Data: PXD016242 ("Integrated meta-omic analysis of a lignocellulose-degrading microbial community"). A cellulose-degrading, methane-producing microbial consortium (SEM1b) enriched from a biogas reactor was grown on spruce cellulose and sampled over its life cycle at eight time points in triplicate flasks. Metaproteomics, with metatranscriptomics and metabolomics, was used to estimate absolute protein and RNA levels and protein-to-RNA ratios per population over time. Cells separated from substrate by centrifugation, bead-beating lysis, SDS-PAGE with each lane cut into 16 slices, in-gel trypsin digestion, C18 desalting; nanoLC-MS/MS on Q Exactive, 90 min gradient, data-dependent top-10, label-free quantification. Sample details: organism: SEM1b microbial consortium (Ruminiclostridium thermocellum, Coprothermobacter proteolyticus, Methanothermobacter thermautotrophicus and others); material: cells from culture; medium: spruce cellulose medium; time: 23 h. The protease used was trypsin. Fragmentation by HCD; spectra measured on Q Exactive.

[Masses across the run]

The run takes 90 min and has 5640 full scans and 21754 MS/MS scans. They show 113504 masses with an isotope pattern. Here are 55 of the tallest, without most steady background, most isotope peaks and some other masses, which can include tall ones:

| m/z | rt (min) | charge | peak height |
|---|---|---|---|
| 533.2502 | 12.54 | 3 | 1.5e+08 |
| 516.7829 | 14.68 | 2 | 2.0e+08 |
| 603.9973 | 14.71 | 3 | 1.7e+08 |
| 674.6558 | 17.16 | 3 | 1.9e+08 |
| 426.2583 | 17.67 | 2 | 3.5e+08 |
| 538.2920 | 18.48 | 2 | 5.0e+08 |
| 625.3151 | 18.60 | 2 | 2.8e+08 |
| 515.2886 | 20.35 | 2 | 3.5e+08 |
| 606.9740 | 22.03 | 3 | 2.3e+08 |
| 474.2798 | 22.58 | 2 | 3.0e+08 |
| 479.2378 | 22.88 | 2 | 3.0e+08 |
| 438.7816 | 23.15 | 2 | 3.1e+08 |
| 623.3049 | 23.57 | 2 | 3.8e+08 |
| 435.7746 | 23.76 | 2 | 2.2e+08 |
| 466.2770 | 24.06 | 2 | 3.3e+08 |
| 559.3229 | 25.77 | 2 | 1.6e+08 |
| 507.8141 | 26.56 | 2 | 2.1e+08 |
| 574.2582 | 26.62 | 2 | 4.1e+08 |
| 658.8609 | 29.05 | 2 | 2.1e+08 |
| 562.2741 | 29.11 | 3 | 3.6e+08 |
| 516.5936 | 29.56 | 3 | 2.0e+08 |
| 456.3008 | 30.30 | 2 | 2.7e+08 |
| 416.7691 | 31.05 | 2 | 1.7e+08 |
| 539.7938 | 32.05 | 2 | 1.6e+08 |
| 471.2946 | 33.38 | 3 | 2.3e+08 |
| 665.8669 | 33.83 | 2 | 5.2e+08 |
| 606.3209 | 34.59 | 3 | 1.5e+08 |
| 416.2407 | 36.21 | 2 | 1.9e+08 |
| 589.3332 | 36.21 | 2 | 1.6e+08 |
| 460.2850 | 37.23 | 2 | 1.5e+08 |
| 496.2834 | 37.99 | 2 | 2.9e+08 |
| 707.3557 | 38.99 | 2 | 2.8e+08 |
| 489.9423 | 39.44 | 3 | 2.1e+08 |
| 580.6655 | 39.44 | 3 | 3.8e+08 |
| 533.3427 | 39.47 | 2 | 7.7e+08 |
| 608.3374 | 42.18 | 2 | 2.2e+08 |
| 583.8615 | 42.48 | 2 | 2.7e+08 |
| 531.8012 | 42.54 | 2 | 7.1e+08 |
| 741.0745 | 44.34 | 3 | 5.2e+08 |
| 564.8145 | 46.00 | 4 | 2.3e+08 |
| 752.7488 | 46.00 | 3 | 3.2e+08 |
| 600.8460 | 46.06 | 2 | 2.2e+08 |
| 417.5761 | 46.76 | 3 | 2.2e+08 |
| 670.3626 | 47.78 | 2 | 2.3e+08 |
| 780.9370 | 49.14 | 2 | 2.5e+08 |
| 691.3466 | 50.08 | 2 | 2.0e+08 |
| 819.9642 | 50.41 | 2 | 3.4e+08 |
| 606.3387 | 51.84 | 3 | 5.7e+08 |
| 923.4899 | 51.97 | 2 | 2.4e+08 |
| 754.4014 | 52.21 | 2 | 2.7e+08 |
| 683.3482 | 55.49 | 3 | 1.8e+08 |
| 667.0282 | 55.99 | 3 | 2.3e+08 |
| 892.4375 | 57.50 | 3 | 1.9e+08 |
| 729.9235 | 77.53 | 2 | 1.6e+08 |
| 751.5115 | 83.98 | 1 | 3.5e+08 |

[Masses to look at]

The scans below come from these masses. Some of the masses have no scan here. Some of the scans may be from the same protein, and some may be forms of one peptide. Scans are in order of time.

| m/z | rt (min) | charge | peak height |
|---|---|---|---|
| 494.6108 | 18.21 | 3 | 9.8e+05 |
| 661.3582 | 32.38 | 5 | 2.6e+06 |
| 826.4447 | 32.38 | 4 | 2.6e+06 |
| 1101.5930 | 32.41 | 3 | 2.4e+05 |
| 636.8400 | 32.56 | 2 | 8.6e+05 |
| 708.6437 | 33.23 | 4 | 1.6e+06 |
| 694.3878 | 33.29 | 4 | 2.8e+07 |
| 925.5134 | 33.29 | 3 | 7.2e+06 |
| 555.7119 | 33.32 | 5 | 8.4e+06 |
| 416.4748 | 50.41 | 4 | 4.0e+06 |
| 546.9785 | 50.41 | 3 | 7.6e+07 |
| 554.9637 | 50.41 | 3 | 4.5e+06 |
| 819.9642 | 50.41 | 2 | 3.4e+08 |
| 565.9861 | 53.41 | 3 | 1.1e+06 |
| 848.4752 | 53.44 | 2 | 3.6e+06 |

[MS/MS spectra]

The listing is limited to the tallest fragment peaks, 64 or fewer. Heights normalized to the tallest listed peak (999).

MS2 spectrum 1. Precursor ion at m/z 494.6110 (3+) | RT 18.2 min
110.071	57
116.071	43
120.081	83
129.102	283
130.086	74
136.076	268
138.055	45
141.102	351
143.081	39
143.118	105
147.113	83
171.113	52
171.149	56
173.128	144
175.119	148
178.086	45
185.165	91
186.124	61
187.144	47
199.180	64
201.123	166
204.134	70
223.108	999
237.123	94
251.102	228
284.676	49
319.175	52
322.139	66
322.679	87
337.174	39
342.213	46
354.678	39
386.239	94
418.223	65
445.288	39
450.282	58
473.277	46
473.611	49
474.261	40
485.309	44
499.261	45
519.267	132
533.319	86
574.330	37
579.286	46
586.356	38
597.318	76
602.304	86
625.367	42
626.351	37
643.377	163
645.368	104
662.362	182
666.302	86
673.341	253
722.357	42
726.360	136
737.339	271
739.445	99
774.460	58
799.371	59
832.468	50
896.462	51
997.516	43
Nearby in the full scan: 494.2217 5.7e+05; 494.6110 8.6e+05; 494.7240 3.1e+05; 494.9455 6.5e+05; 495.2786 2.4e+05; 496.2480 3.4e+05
Possible peptides: {"K[Carbamidomethyl]TVVTGIEM[Oxidation]FRK": 0.55, "[Carbamidomethyl]-KTVVTGIEM[Oxidation]FRK": 0.35, "something else": 0.10}
Positional isomers that this scan does not fully resolve.
Protein: Elongation factor Tu (tuf, A3DJ00, Acetivibrio thermocellus)
Peak identities under the best match:
y1	147.113
y3	450.282
y4	597.318
y5	726.360
y7	896.462
y8	997.516
y8(2+)	499.261
b3	386.239
b4	485.309
b5	586.356
b6	643.377
y1-18	129.102
y1-17	130.086
y4-64	533.319
y5-64	662.362
y5-18(2+)	354.678
y7-64	832.468
b5-18(2+)	284.676
b6-18	625.367
b6-17	626.351
precursor-64(3+)	473.277
immonium F	120.081
precursor-64(3+) M+1	473.611

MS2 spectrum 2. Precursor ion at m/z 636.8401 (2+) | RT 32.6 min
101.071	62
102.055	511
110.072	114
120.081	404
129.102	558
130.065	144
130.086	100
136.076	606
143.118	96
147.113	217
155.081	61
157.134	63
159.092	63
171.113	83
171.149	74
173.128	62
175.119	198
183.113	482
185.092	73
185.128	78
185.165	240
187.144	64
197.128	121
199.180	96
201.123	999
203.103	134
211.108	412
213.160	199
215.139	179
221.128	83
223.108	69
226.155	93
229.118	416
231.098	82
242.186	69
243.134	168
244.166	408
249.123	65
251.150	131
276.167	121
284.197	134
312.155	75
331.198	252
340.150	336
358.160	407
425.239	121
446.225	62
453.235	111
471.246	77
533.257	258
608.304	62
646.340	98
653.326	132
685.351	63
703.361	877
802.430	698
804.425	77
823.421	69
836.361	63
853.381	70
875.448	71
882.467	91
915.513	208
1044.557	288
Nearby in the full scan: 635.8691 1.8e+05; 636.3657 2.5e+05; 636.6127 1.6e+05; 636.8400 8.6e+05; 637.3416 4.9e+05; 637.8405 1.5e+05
Possible peptides: {"EVEIVGLSDSPK": 0.99}
Protein: Elongation factor Tu (tuf, A3DJ00, Acetivibrio thermocellus)
Peak identities:
y1	147.113
y2	244.166
y3	331.198
y4	446.225
y5	533.257
y6	646.340
y7	703.361
y8	802.430
y9	915.513
y10	1044.557
b2	229.118
b3	358.160
b4	471.246
y1-18	129.102
y1-17	130.086
y2-18	226.155
y7-18	685.351
b2-18	211.108
b3-18	340.150
b4-18	453.235
a1	102.055
a2	201.123
int(GL-28)	143.118
int(GL)	171.113
int(SP)	185.092
int(IV-28)	185.165
int(IV)	213.160
int(EI-28)	215.139
int(EI)	243.134

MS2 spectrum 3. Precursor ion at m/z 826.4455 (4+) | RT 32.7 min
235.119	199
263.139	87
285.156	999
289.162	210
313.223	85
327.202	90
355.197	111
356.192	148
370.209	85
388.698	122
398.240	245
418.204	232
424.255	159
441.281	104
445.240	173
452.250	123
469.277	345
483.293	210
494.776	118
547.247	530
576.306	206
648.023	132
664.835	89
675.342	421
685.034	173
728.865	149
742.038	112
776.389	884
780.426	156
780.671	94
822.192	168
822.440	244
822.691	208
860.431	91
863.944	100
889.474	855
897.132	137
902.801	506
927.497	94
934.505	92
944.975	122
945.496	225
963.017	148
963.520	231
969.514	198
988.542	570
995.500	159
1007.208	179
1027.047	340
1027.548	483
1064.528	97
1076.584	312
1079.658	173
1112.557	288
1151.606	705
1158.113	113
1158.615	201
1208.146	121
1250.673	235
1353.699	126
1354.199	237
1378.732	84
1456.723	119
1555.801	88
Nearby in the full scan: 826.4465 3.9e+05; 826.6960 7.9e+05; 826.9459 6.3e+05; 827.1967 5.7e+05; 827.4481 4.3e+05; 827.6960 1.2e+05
Possible peptides: {"GQVLAKPGSIKPHTYFEAQVYVLTKEEGGR": 0.99}
Protein: Elongation factor Tu (tuf, A3DJ00, Acetivibrio thermocellus)
Peak identities:
y3	289.162
y4	418.204
y5	547.247
y6	675.342
y7	776.389
y7(2+)	388.698
y8	889.474
y8(2+)	445.240
y9	988.542
y9(2+)	494.776
y10	1151.606
y10(2+)	576.306
y11	1250.673
y12	1378.732
y16(2+)	944.975
y17(2+)	995.500
y19(2+)	1112.557
y19(3+)	742.038
y21(3+)	822.440
y24(2+)	1353.699
y24(3+)	902.801
y25(3+)	945.496
b3	285.156
b4	398.240
b5	469.277
b11	1079.658
b17(2+)	927.497
b18(2+)	963.017
b19(2+)	1027.047
b19(3+)	685.034
b20(2+)	1076.584
b21(2+)	1158.113
b5-17	452.250
a5	441.281
precursor-17(4+)	822.192
int(PH)	235.119
int(VY)	263.139
int(LAK)	313.223
int(PGSI)	355.197
int(KPGS)	370.209
int(PGSIK)	483.293
b18(2+) M+1	963.520
b19(2+) M+1	1027.548
b21(2+) M+1	1158.615
y24(2+) M+1	1354.199

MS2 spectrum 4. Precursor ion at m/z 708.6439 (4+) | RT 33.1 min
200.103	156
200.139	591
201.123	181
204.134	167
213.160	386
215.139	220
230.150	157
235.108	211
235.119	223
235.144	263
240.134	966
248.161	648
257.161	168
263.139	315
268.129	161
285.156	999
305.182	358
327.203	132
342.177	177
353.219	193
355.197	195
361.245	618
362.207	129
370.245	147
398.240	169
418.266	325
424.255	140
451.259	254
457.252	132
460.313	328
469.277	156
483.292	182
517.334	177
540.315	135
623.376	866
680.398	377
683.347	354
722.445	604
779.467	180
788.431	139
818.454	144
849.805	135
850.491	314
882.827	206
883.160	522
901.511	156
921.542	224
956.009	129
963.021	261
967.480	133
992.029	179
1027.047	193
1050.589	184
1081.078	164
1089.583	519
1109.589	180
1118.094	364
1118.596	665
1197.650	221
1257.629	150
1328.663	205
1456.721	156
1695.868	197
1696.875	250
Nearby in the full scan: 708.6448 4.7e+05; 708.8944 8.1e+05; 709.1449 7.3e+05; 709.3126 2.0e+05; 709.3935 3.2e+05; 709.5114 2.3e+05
Possible peptides: {"GQVLAK[Carbamidomethyl]PGSIKPHTYFEAQVYVLTK": 0.30, "GQVLAKPGSIK[Carbamidomethyl]PHTYFEAQVYVLTK": 0.30, "GQVLAKPGSIKPH[Carbamidomethyl]TYFEAQVYVLTK": 0.10, "something else": 0.30}
Positional isomers that this scan does not fully resolve.
Protein: Elongation factor Tu (tuf, A3DJ00, Acetivibrio thermocellus), if the peptide is right
Peak identities under the best match:
y2	248.161
y3	361.245
y4	460.313
y5	623.376
y6	722.445
y8	921.542
y9	1050.589
y10	1197.650
y14	1695.868
y19(2+)	1089.583
y20(3+)	788.431
y22(3+)	849.805
y23(3+)	882.827
b3	285.156
b4	398.240
b5	469.277
b17(2+)	956.009
y2-18	230.150
y19-17(2+)	1081.078
b3-17	268.129
a3	257.161
a4	370.245
int(AQ)	200.103
int(SI)	201.123
int(VL)	213.160
int(LT)	215.139
int(PH)	235.119
int(VY-28)	235.144
int(VY)	263.139
int(PGSI)	355.197
int(VYV)	362.207
int(PGSIK)	483.292
y23(3+) M+1	883.160
y14 M+1	1696.875

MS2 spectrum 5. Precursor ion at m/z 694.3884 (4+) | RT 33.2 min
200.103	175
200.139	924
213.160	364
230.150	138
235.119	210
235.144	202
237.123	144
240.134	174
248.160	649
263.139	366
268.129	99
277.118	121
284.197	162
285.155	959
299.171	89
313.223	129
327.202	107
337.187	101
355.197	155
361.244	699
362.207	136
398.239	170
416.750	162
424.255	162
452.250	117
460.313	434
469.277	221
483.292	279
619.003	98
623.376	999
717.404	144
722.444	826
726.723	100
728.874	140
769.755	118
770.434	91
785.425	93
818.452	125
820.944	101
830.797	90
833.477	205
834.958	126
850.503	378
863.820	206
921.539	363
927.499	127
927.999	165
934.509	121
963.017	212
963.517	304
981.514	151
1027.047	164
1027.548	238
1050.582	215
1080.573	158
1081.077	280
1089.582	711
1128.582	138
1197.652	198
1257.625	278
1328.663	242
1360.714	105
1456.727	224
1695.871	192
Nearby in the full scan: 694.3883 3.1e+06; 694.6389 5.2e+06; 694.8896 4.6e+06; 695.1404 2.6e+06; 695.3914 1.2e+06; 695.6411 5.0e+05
Compared with scan 3, this peptide measures about 528.23 Da lighter. Shared peaks include that scan's b3, b4, b5, b17(2+), b18(2+) and b19(2+). Shifted by that mass: that scan's y7 to 248.160 (y2 here), y8 to 361.244 (y3 here), y9 to 460.313 (y4 here), y10 to 623.376 (y5 here), y11 to 722.444 (y6 here).
Possible peptides: {"GQVLAKPGSIKPHTYFEAQVYVLTK": 0.99}
Protein: Elongation factor Tu (tuf, A3DJ00, Acetivibrio thermocellus)
Peak identities:
y2	248.160
y3	361.244
y4	460.313
y5	623.376
y6	722.444
y7	850.503
y8	921.539
y9	1050.582
y10	1197.652
y11	1360.714
y14	1695.871
y19(2+)	1089.582
y19(3+)	726.723
y22(3+)	830.797
y23(3+)	863.820
b3	285.155
b4	398.239
b5	469.277
b17(2+)	927.499
b18(2+)	963.017
b19(2+)	1027.047
y2-18	230.150
y7-17	833.477
y7-18(2+)	416.750
y19-18(2+)	1080.573
y19-17(2+)	1081.077
b3-17	268.129
b5-17	452.250
int(AQ)	200.103
int(AK)	200.139
int(VL)	213.160
int(PH)	235.119
int(VY-28)	235.144
int(VY)	263.139
int(FE)	277.118
int(VLA)	284.197
int(AQV)	299.171
int(LAK)	313.223
int(PGSI)	355.197
int(VYV)	362.207
int(PGSIK)	483.292
b17(2+) M+1	927.999
b18(2+) M+1	963.517
b19(2+) M+1	1027.548

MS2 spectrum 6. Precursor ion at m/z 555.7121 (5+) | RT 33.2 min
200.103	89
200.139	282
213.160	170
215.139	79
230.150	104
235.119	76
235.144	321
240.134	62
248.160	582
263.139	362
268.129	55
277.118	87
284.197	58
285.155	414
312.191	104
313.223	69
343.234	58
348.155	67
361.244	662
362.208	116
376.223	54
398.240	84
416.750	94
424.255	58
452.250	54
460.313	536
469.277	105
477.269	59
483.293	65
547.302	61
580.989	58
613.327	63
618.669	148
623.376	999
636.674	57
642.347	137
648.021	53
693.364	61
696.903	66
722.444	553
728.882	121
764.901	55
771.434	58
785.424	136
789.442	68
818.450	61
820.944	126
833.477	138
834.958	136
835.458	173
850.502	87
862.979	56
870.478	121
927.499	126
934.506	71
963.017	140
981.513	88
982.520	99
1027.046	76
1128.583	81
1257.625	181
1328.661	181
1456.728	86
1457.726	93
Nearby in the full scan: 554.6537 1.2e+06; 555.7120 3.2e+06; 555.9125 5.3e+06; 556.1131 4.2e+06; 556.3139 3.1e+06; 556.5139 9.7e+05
Same neutral mass as scan 5, at another charge and at about the same time. Recurring here: that scan's b18(2+), b19(2+), y2, y3, y4, y5, y6 and y7.
Possible peptides: {"GQVLAKPGSIKPHTYFEAQVYVLTK": 0.99}
Protein: Elongation factor Tu (tuf, A3DJ00, Acetivibrio thermocellus)
Peak identities:
y2	248.160
y3	361.244
y4	460.313
y5	623.376
y5(2+)	312.191
y6	722.444
y7	850.502
b3	285.155
b4	398.240
b5	469.277
b8(2+)	376.223
b15(2+)	789.442
b16(2+)	862.979
b17(2+)	927.499
b17(3+)	618.669
b18(2+)	963.017
b18(3+)	642.347
b19(2+)	1027.046
y2-18	230.150
y3-18	343.234
y7-17	833.477
y7-18(2+)	416.750
b3-17	268.129
b5-17	452.250
int(AQ)	200.103
int(AK)	200.139
int(VL)	213.160
int(LT)	215.139
int(PH)	235.119
int(VY-28)	235.144
int(VY)	263.139
int(FE)	277.118
int(VLA)	284.197
int(LAK)	313.223
int(FEA)	348.155
int(VYV)	362.208
int(YVLT)	477.269
int(PGSIK)	483.293

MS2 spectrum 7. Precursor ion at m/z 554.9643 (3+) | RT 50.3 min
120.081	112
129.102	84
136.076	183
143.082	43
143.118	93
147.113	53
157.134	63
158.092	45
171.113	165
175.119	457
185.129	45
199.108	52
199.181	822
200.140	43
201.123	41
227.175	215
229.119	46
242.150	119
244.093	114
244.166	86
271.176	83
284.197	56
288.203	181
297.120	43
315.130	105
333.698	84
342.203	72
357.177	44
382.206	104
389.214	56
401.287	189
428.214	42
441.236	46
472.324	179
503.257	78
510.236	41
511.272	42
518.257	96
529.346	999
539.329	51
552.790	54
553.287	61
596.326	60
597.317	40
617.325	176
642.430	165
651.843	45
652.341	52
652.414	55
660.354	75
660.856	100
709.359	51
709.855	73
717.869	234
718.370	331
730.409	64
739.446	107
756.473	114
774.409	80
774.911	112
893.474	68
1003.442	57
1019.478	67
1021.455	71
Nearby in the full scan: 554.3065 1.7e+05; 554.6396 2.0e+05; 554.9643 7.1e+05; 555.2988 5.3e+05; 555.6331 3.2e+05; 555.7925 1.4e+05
Possible peptides: {"LLDQAVAGDNIGALLR and an aluminium ion in place of three protons (+23.958 Da), position not fixed by the fragments": 0.90}
Protein: Elongation factor Tu (tuf, A3DJ00, Acetivibrio thermocellus)
Peak identities:
y1	175.119
y2	288.203
y3	401.287
y4	472.324
y5	529.346
y6	642.430
y7	756.473
y12(2+)	597.317
b2	227.175
b3	342.203
b10	1021.455
y1-17	158.092
y2-17	271.176
y7-17	739.446
y10-18(2+)	503.257
y11-18(2+)	552.790
y11-17(2+)	553.287
y13-18(2+)	652.341
y14-18(2+)	709.855
b10-18	1003.442
a2	199.181
int(AV-28)	143.118
int(AL-28)	157.134
int(AV)	171.113
int(AL)	185.129
int(LD-28)	201.123
int(LD)	229.119
int(AVA)	242.150
int(DQ)	244.093
int(DQA)	315.130
int(LDQ)	357.177
int(LDQA)	428.214

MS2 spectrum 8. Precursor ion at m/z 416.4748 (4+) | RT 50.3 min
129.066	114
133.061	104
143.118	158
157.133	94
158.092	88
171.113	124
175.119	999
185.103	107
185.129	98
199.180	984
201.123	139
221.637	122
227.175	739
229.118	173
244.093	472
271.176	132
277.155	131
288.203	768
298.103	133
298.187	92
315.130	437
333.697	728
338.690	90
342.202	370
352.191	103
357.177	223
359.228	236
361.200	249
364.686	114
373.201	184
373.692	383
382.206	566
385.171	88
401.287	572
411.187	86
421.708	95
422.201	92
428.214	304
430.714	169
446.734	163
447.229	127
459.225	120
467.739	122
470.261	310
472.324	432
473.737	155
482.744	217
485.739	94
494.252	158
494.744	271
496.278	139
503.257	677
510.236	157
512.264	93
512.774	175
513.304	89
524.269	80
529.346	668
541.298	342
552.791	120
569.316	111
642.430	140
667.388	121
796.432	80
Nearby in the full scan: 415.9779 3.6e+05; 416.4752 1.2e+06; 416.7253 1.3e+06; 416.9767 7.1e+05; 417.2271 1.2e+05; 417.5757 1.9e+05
Same neutral mass as scan 7, in a different charge state and at about the same time. Shared peaks include scan 7's b2, b3, y1, y2, y3, y4, y5 and y6.
Possible peptides: {"LLDQAVAGDNIGALLR and an aluminium ion in place of three protons (+23.958 Da), position not fixed by the fragments": 0.90}
Protein: Elongation factor Tu (tuf, A3DJ00, Acetivibrio thermocellus)
Peak identities:
y1	175.119
y2	288.203
y3	401.287
y4	472.324
y5	529.346
y6	642.430
y10(2+)	512.264
b2	227.175
b3	342.202
b4	470.261
b5	541.298
y1-17	158.092
y2-17	271.176
y9-18(2+)	467.739
y10-18(2+)	503.257
y11-18(2+)	552.791
b5-17	524.269
a2	199.180
a5	513.304
int(AG)	129.066
int(AV-28)	143.118
int(AL-28)	157.133
int(AV)	171.113
int(AL)	185.129
int(LD-28)	201.123
int(LD)	229.118
int(DQ)	244.093
int(DQA)	315.130
int(LDQ)	357.177
int(LDQA)	428.214

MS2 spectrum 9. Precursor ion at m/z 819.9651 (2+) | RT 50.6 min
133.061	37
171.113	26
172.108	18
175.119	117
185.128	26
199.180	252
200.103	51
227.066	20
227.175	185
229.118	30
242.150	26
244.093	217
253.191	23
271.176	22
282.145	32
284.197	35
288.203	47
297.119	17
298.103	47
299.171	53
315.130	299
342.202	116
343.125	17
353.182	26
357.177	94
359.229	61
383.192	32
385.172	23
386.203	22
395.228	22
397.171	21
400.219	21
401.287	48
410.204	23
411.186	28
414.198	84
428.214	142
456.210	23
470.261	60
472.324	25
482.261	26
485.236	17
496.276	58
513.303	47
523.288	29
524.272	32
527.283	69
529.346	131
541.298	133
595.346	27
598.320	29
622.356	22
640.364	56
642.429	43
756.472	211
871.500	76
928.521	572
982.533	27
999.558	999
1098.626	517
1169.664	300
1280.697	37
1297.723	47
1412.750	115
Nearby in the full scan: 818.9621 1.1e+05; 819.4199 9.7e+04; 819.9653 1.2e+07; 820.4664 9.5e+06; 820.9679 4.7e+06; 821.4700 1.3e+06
Against scan 8, the neutral mass is about 23.95 Da lighter. Shared peaks include that scan's b4, b5, y1, y2, y3, y4, y5 and y6.
Possible peptides: {"LLDQAVAGDNIGALLR": 0.99}
Protein: Elongation factor Tu (tuf, A3DJ00, Acetivibrio thermocellus)
Peak identities:
y1	175.119
y2	288.203
y3	401.287
y4	472.324
y5	529.346
y6	642.429
y7	756.472
y8	871.500
y9	928.521
y10	999.558
y11	1098.626
y12	1169.664
y13	1297.723
y14	1412.750
b2	227.175
b3	342.202
b4	470.261
b5	541.298
b6	640.364
y2-17	271.176
y10-17	982.533
y13-17	1280.697
b5-18	523.288
b5-17	524.272
b6-18	622.356
a2	199.180
a5	513.303
int(AV)	171.113
int(QA-28)	172.108
int(AL)	185.128
int(QA)	200.103
int(LD)	229.118
int(AVA)	242.150
int(DQ)	244.093
int(QAV)	299.171
int(DQA)	315.130
int(LDQ)	357.177
int(DQAV)	414.198
int(LDQA)	428.214

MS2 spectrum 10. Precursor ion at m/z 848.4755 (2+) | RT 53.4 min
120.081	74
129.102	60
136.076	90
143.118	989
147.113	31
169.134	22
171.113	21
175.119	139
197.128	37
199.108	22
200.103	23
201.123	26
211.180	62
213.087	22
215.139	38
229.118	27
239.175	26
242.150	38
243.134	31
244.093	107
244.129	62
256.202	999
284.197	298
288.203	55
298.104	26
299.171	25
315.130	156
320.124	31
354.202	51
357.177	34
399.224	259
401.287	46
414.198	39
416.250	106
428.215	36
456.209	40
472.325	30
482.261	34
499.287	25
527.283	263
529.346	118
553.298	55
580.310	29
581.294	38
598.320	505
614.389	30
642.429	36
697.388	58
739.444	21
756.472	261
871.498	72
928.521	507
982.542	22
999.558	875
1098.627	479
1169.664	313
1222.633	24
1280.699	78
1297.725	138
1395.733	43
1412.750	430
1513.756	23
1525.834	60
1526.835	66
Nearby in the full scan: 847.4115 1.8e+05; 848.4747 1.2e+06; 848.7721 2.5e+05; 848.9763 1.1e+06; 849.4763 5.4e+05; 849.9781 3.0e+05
Against scan 9, the neutral mass is about 57.02 Da heavier. Recurring here: scan 9's y7, y8, y9, y10, y11, y12, y13 and y14. Moved by the same mass: that scan's b2 to 284.197, b3 to 399.224, b4 to 527.283, b5 to 598.320, b6 to 697.388.
Possible peptides: {"[Carbamidomethyl]-LLDQAVAGDNIGALLR": 0.80, "something else": 0.20}
Protein: Elongation factor Tu (tuf, A3DJ00, Acetivibrio thermocellus), if the peptide is right
Peak identities:
y1	175.119
y2	288.203
y3	401.287
y4	472.325
y5	529.346
y6	642.429
y7	756.472
y8	871.498
y9	928.521
y10	999.558
y11	1098.627
y12	1169.664
y13	1297.725
y14	1412.750
y15	1525.834
b1	171.113
b2	284.197
b3	399.224
b4	527.283
b5	598.320
b6	697.388
y7-17	739.444
y13-17	1280.699
y14-17	1395.733
b5-18	580.310
b5-17	581.294
a1	143.118
a2	256.202
a4	499.287
int(QA)	200.103
int(LD-28)	201.123
int(LD)	229.118
int(AVA)	242.150
int(DQ)	244.093
int(QAV)	299.171
int(DQA)	315.130
int(LDQ)	357.177
int(DQAV)	414.198
int(LDQA)	428.215
y15 M+1	1526.835

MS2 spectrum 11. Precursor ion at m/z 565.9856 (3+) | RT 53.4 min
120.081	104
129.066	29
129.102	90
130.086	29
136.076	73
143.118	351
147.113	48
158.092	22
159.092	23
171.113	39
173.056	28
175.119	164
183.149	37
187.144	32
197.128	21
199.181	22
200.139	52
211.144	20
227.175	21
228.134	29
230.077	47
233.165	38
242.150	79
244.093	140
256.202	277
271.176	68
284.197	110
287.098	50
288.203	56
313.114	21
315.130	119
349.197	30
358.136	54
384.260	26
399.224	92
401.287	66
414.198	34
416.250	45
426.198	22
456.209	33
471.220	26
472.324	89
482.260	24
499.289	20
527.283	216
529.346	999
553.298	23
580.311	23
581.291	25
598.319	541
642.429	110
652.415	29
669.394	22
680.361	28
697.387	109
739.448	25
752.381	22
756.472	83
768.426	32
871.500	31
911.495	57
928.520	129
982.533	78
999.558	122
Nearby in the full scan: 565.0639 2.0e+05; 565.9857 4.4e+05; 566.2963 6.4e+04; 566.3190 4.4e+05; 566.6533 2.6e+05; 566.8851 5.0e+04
Relative to scan 9, this peptide measures about 57.02 Da heavier. The peaks in common include that scan's y3, y4, y5, y6, y7, y8, y9 and y10. Moved by the same mass: that scan's b2 to 284.197, b3 to 399.224, b4 to 527.283, b5 to 598.319, b6 to 697.387.
Possible peptides: {"[Carbamidomethyl]-LLDQAVAGDNIGALLR": 0.85, "something else": 0.15}
Protein: Elongation factor Tu (tuf, A3DJ00, Acetivibrio thermocellus)
Peak identities:
y1	175.119
y2	288.203
y3	401.287
y4	472.324
y5	529.346
y6	642.429
y7	756.472
y8	871.500
y9	928.520
y10	999.558
b1	171.113
b2	284.197
b3	399.224
b4	527.283
b5	598.319
b6	697.387
b7	768.426
y1-17	158.092
y2-17	271.176
y3-17	384.260
y7-17	739.448
y9-17	911.495
y10-17	982.533
b5-18	580.311
b5-17	581.291
b6-17	680.361
a1	143.118
a2	256.202
a4	499.289
a6	669.394
int(AG)	129.066
int(GD)	173.056
int(LL-28)	199.181
int(NI-28)	200.139
int(LL)	227.175
int(NI)	228.134
int(DN)	230.077
int(AVA)	242.150
int(DQ)	244.093
int(GDN)	287.098
int(DQA)	315.130
int(AGDN)	358.136
int(DQAV)	414.198

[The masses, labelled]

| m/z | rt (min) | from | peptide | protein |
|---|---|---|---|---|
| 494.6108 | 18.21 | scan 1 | K[Carbamidomethyl]TVVTGIEM[Oxidation]FRK (site uncertain) | tuf |
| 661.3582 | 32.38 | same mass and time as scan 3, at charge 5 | GQVLAKPGSIKPHTYFEAQVYVLTKEEGGR | tuf |
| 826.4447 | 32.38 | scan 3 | GQVLAKPGSIKPHTYFEAQVYVLTKEEGGR | tuf |
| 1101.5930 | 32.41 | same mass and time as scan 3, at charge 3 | GQVLAKPGSIKPHTYFEAQVYVLTKEEGGR | tuf |
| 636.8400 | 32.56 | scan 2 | EVEIVGLSDSPK | tuf |
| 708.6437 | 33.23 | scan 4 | GQVLAK[Carbamidomethyl]PGSIKPHTYFEAQVYVLTK (only a guess) | tuf, if the peptide is right |
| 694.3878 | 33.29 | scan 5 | GQVLAKPGSIKPHTYFEAQVYVLTK | tuf |
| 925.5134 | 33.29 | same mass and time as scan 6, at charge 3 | GQVLAKPGSIKPHTYFEAQVYVLTK | tuf |
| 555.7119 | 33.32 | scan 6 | GQVLAKPGSIKPHTYFEAQVYVLTK | tuf |
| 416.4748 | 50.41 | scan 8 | LLDQAVAGDNIGALLR with an aluminium ion in place of three protons (+23.958 Da); the site is not settled | tuf |
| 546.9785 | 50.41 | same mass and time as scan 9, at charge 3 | LLDQAVAGDNIGALLR | tuf |
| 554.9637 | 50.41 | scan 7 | LLDQAVAGDNIGALLR + an aluminium ion in place of three protons (+23.958 Da) (site open) | tuf |
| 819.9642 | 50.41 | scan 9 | LLDQAVAGDNIGALLR | tuf |
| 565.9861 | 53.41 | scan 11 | [Carbamidomethyl]-LLDQAVAGDNIGALLR | tuf |
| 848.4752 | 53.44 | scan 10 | [Carbamidomethyl]-LLDQAVAGDNIGALLR (uncertain) | tuf, if the peptide is right |

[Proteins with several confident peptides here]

- Scans 1, 2, 3, 5, 6, 7, 8, 9 and 11: 5 peptides of Elongation factor Tu (tuf, A3DJ00, Acetivibrio thermocellus). These scans cover residues 247-286 and 296-325 of its 400 residues. Scans 4 and 10 may belong here too.